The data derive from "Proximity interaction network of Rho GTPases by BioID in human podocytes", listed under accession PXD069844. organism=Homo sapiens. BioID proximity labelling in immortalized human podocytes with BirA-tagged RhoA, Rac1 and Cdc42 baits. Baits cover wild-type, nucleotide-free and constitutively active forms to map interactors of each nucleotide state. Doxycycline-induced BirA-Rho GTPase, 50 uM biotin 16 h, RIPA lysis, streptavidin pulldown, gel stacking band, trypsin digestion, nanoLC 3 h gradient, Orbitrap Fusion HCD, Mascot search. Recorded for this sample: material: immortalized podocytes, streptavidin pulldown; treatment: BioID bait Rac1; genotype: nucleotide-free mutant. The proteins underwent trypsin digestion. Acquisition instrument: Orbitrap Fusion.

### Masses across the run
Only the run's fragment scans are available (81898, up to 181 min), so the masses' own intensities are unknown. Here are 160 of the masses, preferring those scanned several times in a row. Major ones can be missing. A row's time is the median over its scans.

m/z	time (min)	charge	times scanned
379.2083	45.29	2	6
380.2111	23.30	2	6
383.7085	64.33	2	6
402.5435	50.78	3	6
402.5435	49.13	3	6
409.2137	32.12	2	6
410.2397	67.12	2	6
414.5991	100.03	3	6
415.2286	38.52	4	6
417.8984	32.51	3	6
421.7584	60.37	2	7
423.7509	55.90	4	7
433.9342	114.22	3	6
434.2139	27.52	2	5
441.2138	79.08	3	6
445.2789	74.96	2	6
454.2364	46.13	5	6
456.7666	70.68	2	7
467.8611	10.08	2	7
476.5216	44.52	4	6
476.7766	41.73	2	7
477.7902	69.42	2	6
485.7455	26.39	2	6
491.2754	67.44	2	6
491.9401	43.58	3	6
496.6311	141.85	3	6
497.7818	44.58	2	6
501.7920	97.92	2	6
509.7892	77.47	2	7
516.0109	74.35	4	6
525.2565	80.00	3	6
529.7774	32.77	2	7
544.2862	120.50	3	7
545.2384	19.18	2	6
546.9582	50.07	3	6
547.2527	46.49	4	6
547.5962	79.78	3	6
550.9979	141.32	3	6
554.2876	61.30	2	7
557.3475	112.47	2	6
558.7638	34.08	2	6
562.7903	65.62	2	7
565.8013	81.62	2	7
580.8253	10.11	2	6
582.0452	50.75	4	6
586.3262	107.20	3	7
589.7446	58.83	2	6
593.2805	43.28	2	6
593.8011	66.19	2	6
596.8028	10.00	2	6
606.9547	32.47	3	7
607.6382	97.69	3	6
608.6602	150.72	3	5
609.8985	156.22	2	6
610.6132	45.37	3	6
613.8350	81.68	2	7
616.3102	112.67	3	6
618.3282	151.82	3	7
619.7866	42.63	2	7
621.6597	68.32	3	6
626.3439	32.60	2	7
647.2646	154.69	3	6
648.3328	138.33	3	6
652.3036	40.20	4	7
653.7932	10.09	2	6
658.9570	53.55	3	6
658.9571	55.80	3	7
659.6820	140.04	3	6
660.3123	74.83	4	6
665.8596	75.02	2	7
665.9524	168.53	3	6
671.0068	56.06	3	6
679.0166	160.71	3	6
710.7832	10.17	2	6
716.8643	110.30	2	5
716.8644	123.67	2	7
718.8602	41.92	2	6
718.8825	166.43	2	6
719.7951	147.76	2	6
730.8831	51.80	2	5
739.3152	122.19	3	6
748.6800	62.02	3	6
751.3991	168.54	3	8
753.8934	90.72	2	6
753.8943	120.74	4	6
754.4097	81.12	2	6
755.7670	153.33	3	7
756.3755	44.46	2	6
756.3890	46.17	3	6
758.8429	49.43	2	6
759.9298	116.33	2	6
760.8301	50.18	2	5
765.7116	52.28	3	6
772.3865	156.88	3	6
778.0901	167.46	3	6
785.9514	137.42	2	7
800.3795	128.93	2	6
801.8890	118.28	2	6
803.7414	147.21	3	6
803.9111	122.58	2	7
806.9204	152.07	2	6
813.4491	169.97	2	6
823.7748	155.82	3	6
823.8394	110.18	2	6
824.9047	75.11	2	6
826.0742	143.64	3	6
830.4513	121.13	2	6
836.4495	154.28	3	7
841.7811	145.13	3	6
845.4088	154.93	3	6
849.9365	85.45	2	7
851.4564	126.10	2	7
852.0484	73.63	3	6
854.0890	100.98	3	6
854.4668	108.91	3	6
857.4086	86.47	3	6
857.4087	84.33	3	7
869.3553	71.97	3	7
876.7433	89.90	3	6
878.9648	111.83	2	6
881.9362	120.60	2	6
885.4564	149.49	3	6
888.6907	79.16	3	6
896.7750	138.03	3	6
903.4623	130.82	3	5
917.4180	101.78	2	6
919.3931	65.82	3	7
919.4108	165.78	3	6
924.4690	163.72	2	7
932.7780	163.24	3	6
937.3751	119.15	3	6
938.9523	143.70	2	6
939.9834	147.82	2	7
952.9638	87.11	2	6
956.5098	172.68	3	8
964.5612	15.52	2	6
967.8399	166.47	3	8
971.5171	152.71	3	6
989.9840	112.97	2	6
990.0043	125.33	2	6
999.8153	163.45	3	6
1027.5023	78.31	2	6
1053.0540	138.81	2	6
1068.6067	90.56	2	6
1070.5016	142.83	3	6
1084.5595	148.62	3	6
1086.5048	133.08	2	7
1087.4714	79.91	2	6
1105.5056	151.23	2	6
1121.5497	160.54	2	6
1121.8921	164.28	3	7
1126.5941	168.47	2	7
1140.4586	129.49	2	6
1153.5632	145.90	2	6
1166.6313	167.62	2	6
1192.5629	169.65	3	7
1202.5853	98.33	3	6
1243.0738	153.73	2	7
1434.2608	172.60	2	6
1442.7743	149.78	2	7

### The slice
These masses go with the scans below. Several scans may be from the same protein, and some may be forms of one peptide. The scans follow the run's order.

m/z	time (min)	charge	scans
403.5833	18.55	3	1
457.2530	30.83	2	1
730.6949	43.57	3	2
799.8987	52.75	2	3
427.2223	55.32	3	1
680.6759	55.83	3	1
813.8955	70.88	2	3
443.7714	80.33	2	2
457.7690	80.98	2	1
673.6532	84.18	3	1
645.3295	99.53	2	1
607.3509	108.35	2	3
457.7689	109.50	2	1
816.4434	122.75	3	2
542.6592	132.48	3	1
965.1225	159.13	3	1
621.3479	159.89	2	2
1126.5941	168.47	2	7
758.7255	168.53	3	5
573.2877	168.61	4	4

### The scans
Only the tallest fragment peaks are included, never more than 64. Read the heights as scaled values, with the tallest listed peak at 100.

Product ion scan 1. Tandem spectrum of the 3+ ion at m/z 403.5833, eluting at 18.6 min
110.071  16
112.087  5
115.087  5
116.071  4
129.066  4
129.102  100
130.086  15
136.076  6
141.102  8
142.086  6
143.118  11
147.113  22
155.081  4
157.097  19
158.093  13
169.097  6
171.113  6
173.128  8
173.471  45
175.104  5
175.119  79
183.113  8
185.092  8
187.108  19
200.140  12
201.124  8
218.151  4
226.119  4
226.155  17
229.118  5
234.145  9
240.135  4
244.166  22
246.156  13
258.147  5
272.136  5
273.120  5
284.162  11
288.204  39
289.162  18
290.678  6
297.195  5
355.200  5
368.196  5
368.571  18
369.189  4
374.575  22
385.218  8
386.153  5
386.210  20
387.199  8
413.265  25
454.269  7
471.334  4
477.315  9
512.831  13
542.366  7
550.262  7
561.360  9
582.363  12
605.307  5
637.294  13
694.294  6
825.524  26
Candidates:
1. SPAKPK(cm)AVKPK - likely, 70%
From: Histone H1.5 (H1-5, P16401), if the peptide is right
Matched peaks: 147.113 -> y1, 244.166 -> y2, 471.334 -> y4, 542.366 -> y5, 825.524 -> y7, 413.265 -> y7^2, 477.315 -> y8^2, 512.831 -> y9^2, 561.360 -> y10^2, 374.575 -> y10^3, 185.092 -> b2, 129.102 -> y1-H2O, 130.086 -> y1-NH3, 226.155 -> y2-H2O, 157.097 -> a2, 297.195 -> int. PAK, 355.200 -> int. PK(cm)A, 454.269 -> int. PK(cm)AV, 582.363 -> int. PK(cm)AVK

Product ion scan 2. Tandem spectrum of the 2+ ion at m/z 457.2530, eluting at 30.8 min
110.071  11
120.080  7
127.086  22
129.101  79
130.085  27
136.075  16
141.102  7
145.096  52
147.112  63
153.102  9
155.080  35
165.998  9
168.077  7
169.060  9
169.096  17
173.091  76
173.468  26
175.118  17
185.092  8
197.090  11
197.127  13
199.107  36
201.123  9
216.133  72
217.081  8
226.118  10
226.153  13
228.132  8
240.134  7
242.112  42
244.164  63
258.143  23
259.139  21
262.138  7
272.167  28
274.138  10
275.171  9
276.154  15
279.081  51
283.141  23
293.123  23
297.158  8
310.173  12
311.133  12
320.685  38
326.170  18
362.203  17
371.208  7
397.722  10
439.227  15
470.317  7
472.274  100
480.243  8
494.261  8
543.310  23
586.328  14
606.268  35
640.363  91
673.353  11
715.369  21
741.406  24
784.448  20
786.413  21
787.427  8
Candidates:
1. TATPAPVEK - near certain, 99%
From: Histone H1.5 (H1-5, P16401)
Matched peaks: 147.112 -> y1, 276.154 -> y2, 472.274 -> y4, 543.310 -> y5, 640.363 -> y6, 320.685 -> y6^2, 741.406 -> y7, 371.208 -> y7^2, 173.091 -> b2, 274.138 -> b3, 129.101 -> y1-H2O, 130.085 -> y1-NH3, 258.143 -> y2-H2O, 362.203 -> y7-H2O^2, 397.722 -> y8-H2O^2, 155.080 -> b2-H2O, 145.096 -> a2, 141.102 -> int. PA-CO, 169.096 -> int. PA, 197.127 -> int. PV, 199.107 -> int. TP, 326.170 -> int. PVE, 494.261 -> int. PAPVE

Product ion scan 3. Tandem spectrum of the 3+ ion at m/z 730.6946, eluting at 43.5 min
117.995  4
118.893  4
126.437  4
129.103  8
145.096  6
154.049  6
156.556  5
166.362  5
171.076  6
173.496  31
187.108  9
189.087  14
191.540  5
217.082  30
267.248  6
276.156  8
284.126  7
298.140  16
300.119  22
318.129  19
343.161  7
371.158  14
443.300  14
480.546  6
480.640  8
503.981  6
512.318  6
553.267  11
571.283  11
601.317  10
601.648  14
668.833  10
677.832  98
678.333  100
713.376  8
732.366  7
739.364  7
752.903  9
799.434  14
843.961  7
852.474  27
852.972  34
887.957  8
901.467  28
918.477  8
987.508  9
Candidates:
1. SETAPAETATPAPVEKS(ph)PAKK - very likely, 90%
From: Histone H1.5 (H1-5, P16401)
Matched peaks: 443.300 -> y4, 752.903 -> y14^2, 901.467 -> y17^2, 987.508 -> y19^2, 217.082 -> b2, 318.129 -> b3, 129.103 -> y1-H2O, 512.318 -> y5-H3PO4, 852.474 -> y17-H3PO4^2, 300.119 -> b3-H2O, 371.158 -> b4-H2O, 189.087 -> a2, 298.140 -> int. PAE, 852.972 -> y17-H3PO4^2 13C

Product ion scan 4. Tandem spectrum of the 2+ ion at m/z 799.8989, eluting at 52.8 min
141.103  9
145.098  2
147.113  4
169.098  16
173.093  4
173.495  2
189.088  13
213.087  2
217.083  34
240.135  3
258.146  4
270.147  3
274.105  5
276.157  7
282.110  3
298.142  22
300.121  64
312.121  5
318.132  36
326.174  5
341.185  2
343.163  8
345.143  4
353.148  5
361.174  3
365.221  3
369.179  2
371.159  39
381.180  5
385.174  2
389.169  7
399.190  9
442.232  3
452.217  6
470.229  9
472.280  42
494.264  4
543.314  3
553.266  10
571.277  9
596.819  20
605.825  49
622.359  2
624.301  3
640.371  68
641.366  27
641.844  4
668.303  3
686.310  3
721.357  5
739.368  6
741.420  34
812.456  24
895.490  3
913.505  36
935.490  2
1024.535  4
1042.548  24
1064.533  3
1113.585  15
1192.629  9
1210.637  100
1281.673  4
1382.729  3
Relative to scan 2, the neutral mass is about 685.29 Da heavier. Recurring here: scan 2's y1, y2, y4, y5, y6 and y7.
Candidates:
1. SETAPAETATPAPVEK - near certain, 99%
From: Histone H1.5 (H1-5, P16401)
Matched peaks: 147.113 -> y1, 276.157 -> y2, 472.280 -> y4, 543.314 -> y5, 640.371 -> y6, 741.420 -> y7, 812.456 -> y8, 913.505 -> y9, 1042.548 -> y10, 1113.585 -> y11, 1210.637 -> y12, 605.825 -> y12^2, 1281.673 -> y13, 1382.729 -> y14, 217.083 -> b2, 318.132 -> b3, 389.169 -> b4, 686.310 -> b7, 258.146 -> y2-H2O, 622.359 -> y6-H2O, 895.490 -> y9-H2O, 1024.535 -> y10-H2O, 1192.629 -> y12-H2O, 596.819 -> y12-H2O^2, 300.121 -> b3-H2O, 371.159 -> b4-H2O, 189.088 -> a2, 361.174 -> a4, 141.103 -> int. AP-CO, 145.098 -> int. TA-CO, 169.098 -> int. AP, 173.093 -> int. TA, 240.135 -> int. APA, 270.147 -> int. TAP, 298.142 -> int. PAE, 326.174 -> int. PVE, 341.185 -> int. TAPA, 365.221 -> int. PAPV, 369.179 -> int. APAE, 399.190 -> int. ETAP, 470.229 -> int. PAETA, 494.264 -> int. PAPVE, 571.277 -> int. PAETAT

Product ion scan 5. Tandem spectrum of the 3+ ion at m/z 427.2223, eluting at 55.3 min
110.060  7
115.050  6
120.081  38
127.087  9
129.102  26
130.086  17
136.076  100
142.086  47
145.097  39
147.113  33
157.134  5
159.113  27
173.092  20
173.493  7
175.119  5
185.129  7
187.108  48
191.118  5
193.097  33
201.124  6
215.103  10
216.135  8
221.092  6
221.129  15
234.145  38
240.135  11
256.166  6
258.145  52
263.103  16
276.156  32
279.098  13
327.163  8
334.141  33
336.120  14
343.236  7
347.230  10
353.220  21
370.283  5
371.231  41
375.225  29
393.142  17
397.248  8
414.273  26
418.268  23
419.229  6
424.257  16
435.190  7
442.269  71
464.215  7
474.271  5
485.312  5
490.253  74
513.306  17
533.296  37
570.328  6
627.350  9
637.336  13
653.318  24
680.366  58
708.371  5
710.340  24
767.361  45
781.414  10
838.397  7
Candidates:
1. K(cm)ALAAGGYDVEK - likely, 75%
From: Histone H1.5 (H1-5, P16401), if the peptide is right
Matched peaks: 147.113 -> y1, 276.156 -> y2, 375.225 -> y3, 490.253 -> y4, 653.318 -> y5, 327.163 -> y5^2, 710.340 -> y6, 767.361 -> y7, 838.397 -> y8, 258.145 -> b2, 371.231 -> b3, 442.269 -> b4, 513.306 -> b5, 570.328 -> b6, 627.350 -> b7, 129.102 -> y1-H2O, 130.086 -> y1-NH3, 240.135 -> b2-H2O, 353.220 -> b3-H2O, 424.257 -> b4-H2O, 159.113 -> a1, 343.236 -> a3, 414.273 -> a4, 485.312 -> a5, 115.050 -> int. GG, 157.134 -> int. AL-CO, 185.129 -> int. AL, 187.108 -> int. DV-CO, 193.097 -> int. GY-CO, 215.103 -> int. DV, 221.092 -> int. GY, 256.166 -> int. ALA, 279.098 -> int. YD, 336.120 -> int. GYD, 393.142 -> int. GGYD, 435.190 -> int. GYDV, 136.076 -> Imm-Y

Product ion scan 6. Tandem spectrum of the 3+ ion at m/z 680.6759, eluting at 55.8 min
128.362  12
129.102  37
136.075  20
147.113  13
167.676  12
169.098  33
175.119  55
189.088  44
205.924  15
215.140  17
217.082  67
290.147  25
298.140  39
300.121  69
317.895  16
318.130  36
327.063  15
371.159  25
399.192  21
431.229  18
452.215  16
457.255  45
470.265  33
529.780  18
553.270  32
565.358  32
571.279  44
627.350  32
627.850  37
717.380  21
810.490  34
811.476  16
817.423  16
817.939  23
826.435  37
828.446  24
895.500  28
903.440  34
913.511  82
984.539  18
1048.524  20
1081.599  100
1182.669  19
Candidates:
1. SETAPAETATPAPVEK(cm)SPAK - long shot, 35%
From: Histone H1.5 (H1-5, P16401), if the peptide is right
Matched peaks: 147.113 -> y1, 717.380 -> y6, 913.511 -> y8, 457.255 -> y8^2, 984.539 -> y9, 1081.599 -> y10, 627.350 -> y12^2, 826.435 -> y16^2, 217.082 -> b2, 318.130 -> b3, 129.102 -> y1-H2O, 895.500 -> y8-H2O, 817.423 -> y16-H2O^2, 300.121 -> b3-H2O, 371.159 -> b4-H2O, 189.088 -> a2, 169.098 -> int. AP, 298.140 -> int. PAE, 627.850 -> y12^2 13C

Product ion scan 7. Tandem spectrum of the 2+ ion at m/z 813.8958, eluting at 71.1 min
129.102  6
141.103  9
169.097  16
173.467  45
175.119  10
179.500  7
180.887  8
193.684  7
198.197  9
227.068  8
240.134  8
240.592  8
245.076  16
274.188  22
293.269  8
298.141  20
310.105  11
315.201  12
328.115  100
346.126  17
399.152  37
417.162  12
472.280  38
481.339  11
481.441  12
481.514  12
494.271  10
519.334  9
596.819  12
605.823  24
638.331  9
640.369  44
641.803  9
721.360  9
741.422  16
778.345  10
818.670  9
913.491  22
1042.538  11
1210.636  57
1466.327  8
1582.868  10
Against scan 4, this peptide measures about 27.99 Da heavier. Shared peaks include scan 4's y4, y6, y7, y9, y10, y12 and y12^2. Shifted by that mass: scan 4's b2 to 245.076, b3 to 346.126, b4 to 417.162.
Candidates:
1. (fo)-SETAPAETATPAPVEK - likely, 70%
2. S(fo)ETAPAETATPAPVEK - long shot, 15%
The doubt is over which residue is modified.
From: Histone H1.5 (H1-5, P16401)
Matched peaks for the first candidate: 472.280 -> y4, 640.369 -> y6, 741.422 -> y7, 913.491 -> y9, 1042.538 -> y10, 1210.636 -> y12, 605.823 -> y12^2, 245.076 -> b2, 346.126 -> b3, 417.162 -> b4, 129.102 -> y1-H2O, 596.819 -> y12-H2O^2, 227.068 -> b2-H2O, 328.115 -> b3-H2O, 399.152 -> b4-H2O, 141.103 -> int. AP-CO, 169.097 -> int. AP, 240.134 -> int. APA, 298.141 -> int. PAE

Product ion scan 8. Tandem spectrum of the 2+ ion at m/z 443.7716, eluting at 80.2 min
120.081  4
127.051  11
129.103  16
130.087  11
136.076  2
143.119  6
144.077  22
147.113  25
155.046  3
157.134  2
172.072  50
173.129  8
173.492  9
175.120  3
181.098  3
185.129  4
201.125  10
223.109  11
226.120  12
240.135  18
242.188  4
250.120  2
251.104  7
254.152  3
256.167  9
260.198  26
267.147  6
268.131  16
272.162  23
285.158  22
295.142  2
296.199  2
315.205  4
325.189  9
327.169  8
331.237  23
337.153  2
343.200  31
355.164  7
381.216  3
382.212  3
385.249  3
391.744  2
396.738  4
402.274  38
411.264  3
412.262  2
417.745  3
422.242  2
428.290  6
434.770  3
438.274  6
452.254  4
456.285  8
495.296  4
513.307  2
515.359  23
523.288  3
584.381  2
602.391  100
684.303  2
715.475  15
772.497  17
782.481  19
Candidates:
1. NGLSLAALK - near certain, 99%
From: Histone H1.5 (H1-5, P16401)
Matched peaks: 147.113 -> y1, 260.198 -> y2, 331.237 -> y3, 402.274 -> y4, 515.359 -> y5, 602.391 -> y6, 715.475 -> y7, 772.497 -> y8, 172.072 -> b2, 285.158 -> b3, 129.103 -> y1-H2O, 130.087 -> y1-NH3, 242.188 -> y2-H2O, 385.249 -> y4-NH3, 584.381 -> y6-H2O, 155.046 -> b2-NH3, 267.147 -> b3-H2O, 268.131 -> b3-NH3, 355.164 -> b4-NH3, 144.077 -> a2, 434.770 -> precursor-H2O^2, 157.134 -> int. LA-CO, 173.129 -> int. LS-CO, 185.129 -> int. LA, 201.125 -> int. LS, 254.152 -> int. SLA-H2O, 256.167 -> int. LAA, 272.162 -> int. SLA, 343.200 -> int. SLAA

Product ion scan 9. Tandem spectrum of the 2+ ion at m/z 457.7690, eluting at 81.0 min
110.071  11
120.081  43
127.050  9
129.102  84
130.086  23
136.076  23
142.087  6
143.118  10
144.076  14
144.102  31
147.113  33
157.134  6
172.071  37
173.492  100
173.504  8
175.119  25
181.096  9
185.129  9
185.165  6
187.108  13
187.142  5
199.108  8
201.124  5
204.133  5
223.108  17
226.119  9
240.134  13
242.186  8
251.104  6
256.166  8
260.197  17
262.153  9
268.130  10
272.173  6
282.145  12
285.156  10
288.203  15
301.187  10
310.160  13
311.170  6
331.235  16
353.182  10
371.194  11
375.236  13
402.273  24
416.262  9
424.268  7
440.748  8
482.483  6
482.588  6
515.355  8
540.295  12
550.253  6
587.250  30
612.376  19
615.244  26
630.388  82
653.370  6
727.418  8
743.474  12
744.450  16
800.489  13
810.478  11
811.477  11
Against scan 8, this peptide measures about 27.99 Da heavier. Recurring here: scan 8's b2, b3, y1, y2, y3, y4 and y5. Moved by the same mass: that scan's y6 to 630.388, y7 to 743.474, y8 to 800.489.
Candidates:
1. NGLS(fo)LAALK - very likely, 90%
From: Histone H1.5 (H1-5, P16401)
Matched peaks: 147.113 -> y1, 260.197 -> y2, 331.235 -> y3, 402.273 -> y4, 515.355 -> y5, 630.388 -> y6, 743.474 -> y7, 800.489 -> y8, 172.071 -> b2, 285.156 -> b3, 129.102 -> y1-H2O, 130.086 -> y1-NH3, 242.186 -> y2-H2O, 612.376 -> y6-H2O, 268.130 -> b3-NH3, 144.076 -> a2, 256.166 -> int. LAA, 371.194 -> int. S(fo)LAA

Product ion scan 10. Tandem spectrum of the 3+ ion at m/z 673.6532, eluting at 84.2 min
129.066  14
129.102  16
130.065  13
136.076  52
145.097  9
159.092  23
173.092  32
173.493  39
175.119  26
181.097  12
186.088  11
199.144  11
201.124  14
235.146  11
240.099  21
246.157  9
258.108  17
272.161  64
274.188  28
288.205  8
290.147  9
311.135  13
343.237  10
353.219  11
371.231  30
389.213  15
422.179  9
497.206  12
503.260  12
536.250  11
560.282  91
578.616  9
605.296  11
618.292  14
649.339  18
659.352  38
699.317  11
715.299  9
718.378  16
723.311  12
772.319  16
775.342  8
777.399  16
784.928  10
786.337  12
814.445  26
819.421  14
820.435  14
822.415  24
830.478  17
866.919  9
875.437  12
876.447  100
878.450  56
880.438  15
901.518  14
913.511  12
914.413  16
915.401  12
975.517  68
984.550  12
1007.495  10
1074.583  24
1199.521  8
Candidates:
1. EQAGEAEGAQAVTQLM(ox)VDR - near certain, 99%
From: AP-3 complex subunit delta-1 (AP3D1, O14617)
Matched peaks: 175.119 -> y1, 290.147 -> y2, 389.213 -> y3, 536.250 -> y4, 649.339 -> y5, 777.399 -> y6, 878.450 -> y7, 258.108 -> b2, 715.299 -> b7, 772.319 -> b8, 814.445 -> y7-CH4SO, 913.511 -> y8-CH4SO, 984.550 -> y9-CH4SO, 240.099 -> b2-H2O, 311.135 -> b3-H2O, 497.206 -> b5-H2O

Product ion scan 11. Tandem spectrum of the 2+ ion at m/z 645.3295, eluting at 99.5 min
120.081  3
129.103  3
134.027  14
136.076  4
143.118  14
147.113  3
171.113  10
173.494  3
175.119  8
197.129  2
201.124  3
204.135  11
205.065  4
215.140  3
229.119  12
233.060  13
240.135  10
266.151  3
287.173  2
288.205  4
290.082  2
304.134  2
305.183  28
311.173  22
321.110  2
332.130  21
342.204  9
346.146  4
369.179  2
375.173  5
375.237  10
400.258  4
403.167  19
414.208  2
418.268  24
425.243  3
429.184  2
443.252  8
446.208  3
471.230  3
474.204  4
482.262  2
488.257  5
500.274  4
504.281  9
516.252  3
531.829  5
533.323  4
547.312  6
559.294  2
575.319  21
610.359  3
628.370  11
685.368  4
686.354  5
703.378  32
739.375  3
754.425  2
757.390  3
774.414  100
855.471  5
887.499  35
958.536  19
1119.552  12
Candidates:
1. GLC(cm)AIAQAESLR - near certain, 99%
From: Small ribosomal subunit protein uS3 (RPS3, P23396)
Matched peaks: 175.119 -> y1, 288.205 -> y2, 375.237 -> y3, 504.281 -> y4, 575.319 -> y5, 703.378 -> y6, 774.414 -> y7, 887.499 -> y8, 958.536 -> y9, 1119.552 -> y10, 171.113 -> b2, 332.130 -> b3, 403.167 -> b4, 516.252 -> b5, 685.368 -> y6-H2O, 686.354 -> y6-NH3, 757.390 -> y7-NH3, 143.118 -> a2, 304.134 -> a3, 375.173 -> a4, 488.257 -> a5, 201.124 -> int. SL, 205.065 -> int. C(cm)A-CO, 233.060 -> int. C(cm)A, 346.146 -> int. LC(cm)A

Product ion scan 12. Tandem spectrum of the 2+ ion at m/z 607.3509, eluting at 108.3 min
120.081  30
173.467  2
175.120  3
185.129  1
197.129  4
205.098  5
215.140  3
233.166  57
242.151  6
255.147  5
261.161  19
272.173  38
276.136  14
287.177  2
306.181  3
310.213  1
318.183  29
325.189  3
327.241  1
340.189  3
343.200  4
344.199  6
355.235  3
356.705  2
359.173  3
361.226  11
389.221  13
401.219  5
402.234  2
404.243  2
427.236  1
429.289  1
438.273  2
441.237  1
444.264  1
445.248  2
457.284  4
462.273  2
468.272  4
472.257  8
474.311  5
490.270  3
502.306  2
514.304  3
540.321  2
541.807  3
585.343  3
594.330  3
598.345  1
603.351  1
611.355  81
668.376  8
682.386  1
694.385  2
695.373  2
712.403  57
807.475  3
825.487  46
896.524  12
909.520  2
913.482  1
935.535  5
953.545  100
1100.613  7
Candidates:
1. LFGALTPLEPR - near certain, 99%
From: AP-3 complex subunit delta-1 (AP3D1, O14617)
Matched peaks: 175.120 -> y1, 272.173 -> y2, 401.219 -> y3, 514.304 -> y4, 611.355 -> y5, 306.181 -> y5^2, 712.403 -> y6, 356.705 -> y6^2, 825.487 -> y7, 896.524 -> y8, 953.545 -> y9, 1100.613 -> y10, 261.161 -> b2, 318.183 -> b3, 389.221 -> b4, 502.306 -> b5, 603.351 -> b6, 255.147 -> y2-NH3, 594.330 -> y5-NH3, 694.385 -> y6-H2O, 695.373 -> y6-NH3, 807.475 -> y7-H2O, 404.243 -> y7-H2O^2, 935.535 -> y9-H2O, 468.272 -> y9-H2O^2, 541.807 -> y10-H2O^2, 585.343 -> b6-H2O, 233.166 -> a2, 361.226 -> a4, 474.311 -> a5, 598.345 -> precursor-H2O^2, 185.129 -> int. AL, 197.129 -> int. LT-H2O, 205.098 -> int. FG, 215.140 -> int. LT, 242.151 -> int. GAL, 276.136 -> int. FGA, 340.189 -> int. PLE, 343.200 -> int. GALT, 441.237 -> int. TPLE, 120.081 -> Imm-F

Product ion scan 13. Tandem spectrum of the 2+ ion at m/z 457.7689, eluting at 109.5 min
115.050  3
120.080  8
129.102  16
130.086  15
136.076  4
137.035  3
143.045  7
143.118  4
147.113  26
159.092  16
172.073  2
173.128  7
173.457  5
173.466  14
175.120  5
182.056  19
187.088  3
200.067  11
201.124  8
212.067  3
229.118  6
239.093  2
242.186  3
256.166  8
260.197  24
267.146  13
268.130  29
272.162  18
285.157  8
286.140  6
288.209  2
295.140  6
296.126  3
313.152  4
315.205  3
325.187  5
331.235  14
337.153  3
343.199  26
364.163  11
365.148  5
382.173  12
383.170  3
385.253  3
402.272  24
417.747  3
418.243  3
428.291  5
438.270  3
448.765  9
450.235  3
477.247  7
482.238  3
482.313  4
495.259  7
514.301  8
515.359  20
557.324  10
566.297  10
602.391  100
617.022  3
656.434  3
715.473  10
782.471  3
The same precursor as scan 9, but 29 min later. A modification may sit on another residue here, which would move the fragments between the two sites. Recurring here: that scan's y1, y2, y3, y4 and y5.
Candidates:
1. (fo)-NGLSLAALK - very likely, 85%
From: Histone H1.5 (H1-5, P16401)
Matched peaks: 147.113 -> y1, 260.197 -> y2, 331.235 -> y3, 402.272 -> y4, 515.359 -> y5, 602.391 -> y6, 715.473 -> y7, 143.045 -> b1, 200.067 -> b2, 313.152 -> b3, 129.102 -> y1-H2O, 130.086 -> y1-NH3, 242.186 -> y2-H2O, 182.056 -> b2-H2O, 295.140 -> b3-H2O, 296.126 -> b3-NH3, 382.173 -> b4-H2O, 495.259 -> b5-H2O, 566.297 -> b6-H2O, 115.050 -> a1, 172.073 -> a2, 285.157 -> a3, 448.765 -> precursor-H2O^2, 173.128 -> int. LS-CO, 201.124 -> int. LS, 256.166 -> int. LAA, 272.162 -> int. SLA, 343.199 -> int. SLAA

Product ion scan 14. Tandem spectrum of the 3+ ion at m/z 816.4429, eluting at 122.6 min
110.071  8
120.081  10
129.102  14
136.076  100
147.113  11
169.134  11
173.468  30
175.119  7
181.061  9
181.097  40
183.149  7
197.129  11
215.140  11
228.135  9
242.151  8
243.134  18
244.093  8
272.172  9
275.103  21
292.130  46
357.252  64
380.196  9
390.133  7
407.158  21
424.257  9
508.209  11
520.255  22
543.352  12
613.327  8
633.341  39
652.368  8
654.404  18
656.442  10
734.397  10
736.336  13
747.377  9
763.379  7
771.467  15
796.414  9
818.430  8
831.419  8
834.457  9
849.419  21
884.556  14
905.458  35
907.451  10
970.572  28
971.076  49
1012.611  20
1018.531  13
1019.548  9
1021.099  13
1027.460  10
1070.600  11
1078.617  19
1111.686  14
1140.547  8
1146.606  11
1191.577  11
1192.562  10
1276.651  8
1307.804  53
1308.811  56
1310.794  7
Candidates:
1. YQDTPGVEHIPVVQIDLSVPLK - near certain, 99%
From: AP-3 complex subunit delta-1 (AP3D1, O14617)
Matched peaks: 147.113 -> y1, 357.252 -> y3, 543.352 -> y5, 656.442 -> y6, 771.467 -> y7, 884.556 -> y8, 1012.611 -> y9, 1111.686 -> y10, 1307.804 -> y12, 654.404 -> y12^2, 970.572 -> y18^2, 1021.099 -> y19^2, 1078.617 -> y20^2, 292.130 -> b2, 407.158 -> b3, 508.209 -> b4, 1027.460 -> b9, 1140.547 -> b10, 129.102 -> y1-H2O, 275.103 -> b2-NH3, 390.133 -> b3-NH3, 169.134 -> int. PV-CO, 197.129 -> int. PV, 228.135 -> int. VQ, 242.151 -> int. QI, 244.093 -> int. QD, 380.196 -> int. EHI, 424.257 -> int. PVVQ, 520.255 -> int. PGVEH, 633.341 -> int. PGVEHI, 652.368 -> int. PVVQID, 110.071 -> Imm-H, 136.076 -> Imm-Y, 971.076 -> y18^2 13C, 1308.811 -> y12 13C

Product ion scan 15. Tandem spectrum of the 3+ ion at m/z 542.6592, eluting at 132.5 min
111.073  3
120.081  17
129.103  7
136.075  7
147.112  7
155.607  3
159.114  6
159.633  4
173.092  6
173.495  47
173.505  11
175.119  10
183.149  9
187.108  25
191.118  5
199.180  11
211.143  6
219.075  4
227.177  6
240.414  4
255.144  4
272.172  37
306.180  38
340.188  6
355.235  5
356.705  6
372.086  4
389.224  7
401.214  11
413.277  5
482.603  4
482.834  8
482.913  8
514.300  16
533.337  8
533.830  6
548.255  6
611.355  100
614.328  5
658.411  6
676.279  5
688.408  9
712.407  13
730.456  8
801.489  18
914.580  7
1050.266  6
Relative to scan 12, the neutral mass is about 412.27 Da heavier. The peaks in common include that scan's y1, y2, y3, y4, y5, y5^2, y6 and y6^2. Moved by the same mass: that scan's b3 to 730.456 (b6 here), b4 to 801.489 (b7 here), b5 to 914.580 (b8 here).
Candidates:
1. IIK(cm)LFGALTPLEPR - likely, 75%
From: AP-3 complex subunit delta-1 (AP3D1, O14617), if the peptide is right
Matched peaks: 175.119 -> y1, 272.172 -> y2, 401.214 -> y3, 514.300 -> y4, 611.355 -> y5, 306.180 -> y5^2, 712.407 -> y6, 356.705 -> y6^2, 227.177 -> b2, 413.277 -> b3, 730.456 -> b6, 801.489 -> b7, 914.580 -> b8, 255.144 -> y2-NH3, 199.180 -> a2, 183.149 -> int. PL-CO, 211.143 -> int. PL, 340.188 -> int. PLE, 120.081 -> Imm-F

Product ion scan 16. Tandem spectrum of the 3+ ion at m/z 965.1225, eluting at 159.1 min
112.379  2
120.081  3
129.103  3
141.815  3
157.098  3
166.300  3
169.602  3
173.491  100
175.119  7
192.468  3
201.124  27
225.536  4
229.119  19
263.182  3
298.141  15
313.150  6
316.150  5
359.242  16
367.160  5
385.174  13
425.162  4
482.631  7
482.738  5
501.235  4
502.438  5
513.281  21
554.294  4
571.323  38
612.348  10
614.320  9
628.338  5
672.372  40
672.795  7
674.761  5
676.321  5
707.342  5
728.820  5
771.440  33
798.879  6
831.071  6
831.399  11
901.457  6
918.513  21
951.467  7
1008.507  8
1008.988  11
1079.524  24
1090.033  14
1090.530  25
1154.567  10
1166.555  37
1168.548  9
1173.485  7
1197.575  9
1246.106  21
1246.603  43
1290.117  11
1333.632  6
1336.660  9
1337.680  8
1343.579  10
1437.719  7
Candidates:
1. DLSSPSQYDTGVALTGLSC(cm)FVTPDLAR + a sodium ion in place of a proton (+21.982 Da) (site open) - very likely, 90%
From: AP-3 complex subunit delta-1 (AP3D1, O14617)
Matched peaks: 175.119 -> y1, 359.242 -> y3, 571.323 -> y5, 672.372 -> y6, 771.440 -> y7, 918.513 -> y8, 1079.524 -> y9, 1166.555 -> y10, 1336.660 -> y12, 1437.719 -> y13, 1008.507 -> y19^2, 1090.033 -> y20^2, 1197.575 -> y22^2, 1246.106 -> y23^2, 229.119 -> b2, 316.150 -> b3, 1173.485 -> b11, 1343.579 -> b13, 554.294 -> y5-NH3, 298.141 -> b3-H2O, 385.174 -> b4-H2O, 201.124 -> a2, 129.103 -> int. GV-CO, 157.098 -> int. GV, 313.150 -> int. PSQ, 120.081 -> Imm-F, 1090.530 -> y20^2 13C, 1246.603 -> y23^2 13C

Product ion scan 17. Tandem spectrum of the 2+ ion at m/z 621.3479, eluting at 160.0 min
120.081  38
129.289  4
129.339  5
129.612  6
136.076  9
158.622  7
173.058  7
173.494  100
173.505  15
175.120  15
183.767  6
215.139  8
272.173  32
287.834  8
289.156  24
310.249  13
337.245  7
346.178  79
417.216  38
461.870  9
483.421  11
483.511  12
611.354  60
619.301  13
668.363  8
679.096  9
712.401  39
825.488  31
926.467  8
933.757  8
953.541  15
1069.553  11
Relative to scan 12, the neutral mass is about 27.99 Da heavier. The peaks in common include scan 12's y1, y2, y5, y6, y7 and y9. Moved by the same mass: that scan's b2 to 289.156, b3 to 346.178, b4 to 417.216.
Candidates:
1. (fo)-LFGALTPLEPR - very likely, 90%
From: AP-3 complex subunit delta-1 (AP3D1, O14617)
Matched peaks: 175.120 -> y1, 272.173 -> y2, 611.354 -> y5, 712.401 -> y6, 825.488 -> y7, 953.541 -> y9, 289.156 -> b2, 346.178 -> b3, 417.216 -> b4, 215.139 -> int. LT, 120.081 -> Imm-F

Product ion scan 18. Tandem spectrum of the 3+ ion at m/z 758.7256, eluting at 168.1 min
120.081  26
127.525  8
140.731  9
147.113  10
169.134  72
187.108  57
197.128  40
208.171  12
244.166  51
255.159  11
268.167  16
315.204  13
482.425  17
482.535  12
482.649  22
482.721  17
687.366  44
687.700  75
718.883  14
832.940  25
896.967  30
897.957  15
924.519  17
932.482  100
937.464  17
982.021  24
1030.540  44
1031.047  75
Candidates:
1. DVPVAEEVSALFAGELNPVAPK, carrying a sodium ion in place of a proton (+21.982 Da) at an undetermined site - toss-up, 40%
From: AP-3 complex subunit delta-1 (AP3D1, O14617), if the peptide is right
Matched peaks: 147.113 -> y1, 244.166 -> y2, 315.204 -> y3, 924.519 -> y9, 896.967 -> y17^2, 932.482 -> y18^2, 982.021 -> y19^2, 1030.540 -> y20^2, 687.366 -> y20^3, 187.108 -> a2, 169.134 -> int. VP-CO, 197.128 -> int. VP, 268.167 -> int. PVA, 120.081 -> Imm-F, 687.700 -> y20^3 13C, 1031.047 -> y20^2 13C

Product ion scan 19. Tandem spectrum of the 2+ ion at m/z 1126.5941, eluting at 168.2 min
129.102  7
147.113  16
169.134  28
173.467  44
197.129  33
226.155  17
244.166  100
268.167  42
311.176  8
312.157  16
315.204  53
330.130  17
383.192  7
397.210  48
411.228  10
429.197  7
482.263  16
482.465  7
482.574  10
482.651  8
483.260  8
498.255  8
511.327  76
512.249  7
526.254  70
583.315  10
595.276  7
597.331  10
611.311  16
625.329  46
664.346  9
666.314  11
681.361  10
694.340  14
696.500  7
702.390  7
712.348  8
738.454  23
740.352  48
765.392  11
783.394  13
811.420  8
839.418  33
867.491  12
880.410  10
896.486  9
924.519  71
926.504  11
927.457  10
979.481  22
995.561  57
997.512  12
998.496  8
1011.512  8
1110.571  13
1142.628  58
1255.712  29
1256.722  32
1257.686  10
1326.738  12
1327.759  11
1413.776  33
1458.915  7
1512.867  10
Candidates:
1. DVPVAEEVSALFAGELNPVAPK - near certain, 99%
From: AP-3 complex subunit delta-1 (AP3D1, O14617)
Matched peaks: 147.113 -> y1, 244.166 -> y2, 315.204 -> y3, 511.327 -> y5, 738.454 -> y7, 867.491 -> y8, 924.519 -> y9, 995.561 -> y10, 1142.628 -> y11, 1255.712 -> y12, 1326.738 -> y13, 1413.776 -> y14, 1512.867 -> y15, 312.157 -> b3, 411.228 -> b4, 482.263 -> b5, 611.311 -> b6, 740.352 -> b7, 839.418 -> b8, 1110.571 -> b11, 129.102 -> y1-H2O, 226.155 -> y2-H2O, 979.481 -> b10-H2O, 583.315 -> a6, 811.420 -> a8, 169.134 -> int. VP-CO, 197.129 -> int. VP, 268.167 -> int. PVA, 330.130 -> int. AEE, 397.210 -> int. PVAE, 429.197 -> int. VAEE, 526.254 -> int. PVAEE, 1256.722 -> y12 13C

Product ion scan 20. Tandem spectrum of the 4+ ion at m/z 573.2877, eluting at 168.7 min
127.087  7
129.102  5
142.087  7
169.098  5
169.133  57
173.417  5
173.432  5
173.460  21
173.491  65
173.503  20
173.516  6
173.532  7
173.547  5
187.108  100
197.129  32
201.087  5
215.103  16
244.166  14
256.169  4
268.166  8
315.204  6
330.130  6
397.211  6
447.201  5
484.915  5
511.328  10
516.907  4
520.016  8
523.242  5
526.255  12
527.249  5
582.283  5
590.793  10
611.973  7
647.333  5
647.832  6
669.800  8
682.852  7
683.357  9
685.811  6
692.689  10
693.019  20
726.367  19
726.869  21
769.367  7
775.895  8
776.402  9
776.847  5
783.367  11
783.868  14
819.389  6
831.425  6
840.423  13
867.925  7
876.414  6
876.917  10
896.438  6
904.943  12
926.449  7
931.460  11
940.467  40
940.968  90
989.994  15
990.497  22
Relative to scan 19, this peptide measures about 37.95 Da heavier. The peaks in common include scan 19's y2, y3 and y5.
Candidates:
1. DVPVAEEVSALFAGELNPVAPK, carrying a calcium ion in place of two protons (+37.947 Da) at an undetermined site - very likely, 90%
From: AP-3 complex subunit delta-1 (AP3D1, O14617)
Matched peaks: 244.166 -> y2, 315.204 -> y3, 511.328 -> y5, 256.169 -> y5^2, 590.793 -> y11^2, 647.333 -> y12^2, 682.852 -> y13^2, 726.367 -> y14^2, 775.895 -> y15^2, 840.423 -> y16^2, 904.943 -> y17^2, 940.467 -> y18^2, 989.994 -> y19^2, 215.103 -> b2, 926.449 -> b9, 129.102 -> y1-H2O, 582.283 -> y11-NH3^2, 831.425 -> y16-H2O^2, 896.438 -> y17-NH3^2, 931.460 -> y18-H2O^2, 187.108 -> a2, 268.166 -> int. PVA, 330.130 -> int. AEE, 397.211 -> int. PVAE, 526.255 -> int. PVAEE, 647.832 -> y12^2 13C, 683.357 -> y13^2 13C, 726.869 -> y14^2 13C, 776.402 -> y15^2 13C, 940.968 -> y18^2 13C, 990.497 -> y19^2 13C

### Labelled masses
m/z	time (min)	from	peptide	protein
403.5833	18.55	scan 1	SPAKPK(cm)AVKPK (uncertain)	H1-5, if the peptide is right
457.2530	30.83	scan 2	TATPAPVEK	H1-5
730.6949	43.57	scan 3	SETAPAETATPAPVEKS(ph)PAKK	H1-5
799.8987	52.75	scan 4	SETAPAETATPAPVEK	H1-5
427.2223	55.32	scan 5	K(cm)ALAAGGYDVEK (uncertain)	H1-5, if the peptide is right
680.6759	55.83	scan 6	SETAPAETATPAPVEK(cm)SPAK (only a guess)	H1-5, if the peptide is right
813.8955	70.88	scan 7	(fo)-SETAPAETATPAPVEK (site uncertain)	H1-5
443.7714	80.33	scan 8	NGLSLAALK	H1-5
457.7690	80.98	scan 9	NGLS(fo)LAALK	H1-5
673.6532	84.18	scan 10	EQAGEAEGAQAVTQLM(ox)VDR	AP3D1
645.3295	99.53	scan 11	GLC(cm)AIAQAESLR	RPS3
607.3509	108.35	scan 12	LFGALTPLEPR	AP3D1
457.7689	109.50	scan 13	(fo)-NGLSLAALK	H1-5
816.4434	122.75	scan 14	YQDTPGVEHIPVVQIDLSVPLK	AP3D1
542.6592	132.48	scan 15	IIK(cm)LFGALTPLEPR (uncertain)	AP3D1, if the peptide is right
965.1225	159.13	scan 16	DLSSPSQYDTGVALTGLSC(cm)FVTPDLAR + a sodium ion in place of a proton (+21.982 Da) (site open)	AP3D1
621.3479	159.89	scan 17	(fo)-LFGALTPLEPR	AP3D1
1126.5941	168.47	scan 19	DVPVAEEVSALFAGELNPVAPK	AP3D1
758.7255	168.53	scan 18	DVPVAEEVSALFAGELNPVAPK and a sodium ion in place of a proton (+21.982 Da), position not fixed by the fragments (only a guess)	AP3D1, if the peptide is right
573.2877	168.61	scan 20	DVPVAEEVSALFAGELNPVAPK plus a calcium ion in place of two protons (+37.947 Da), site not determined	AP3D1

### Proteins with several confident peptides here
- Scans 2, 3, 4, 7, 8, 9 and 13: 4 peptides of Histone H1.5 (H1-5, P16401). These scans cover residues 2-22 and 58-66 of its 226 residues. Scans 1, 5 and 6 may belong here too.
- Scans 10, 12, 14, 16, 17, 19 and 20: 5 peptides of AP-3 complex subunit delta-1 (AP3D1, O14617). These scans cover residues 119-145, 244-254, 538-556, 589-610 and 693-714 of its 1153 residues. Scans 15 and 18 may belong here too.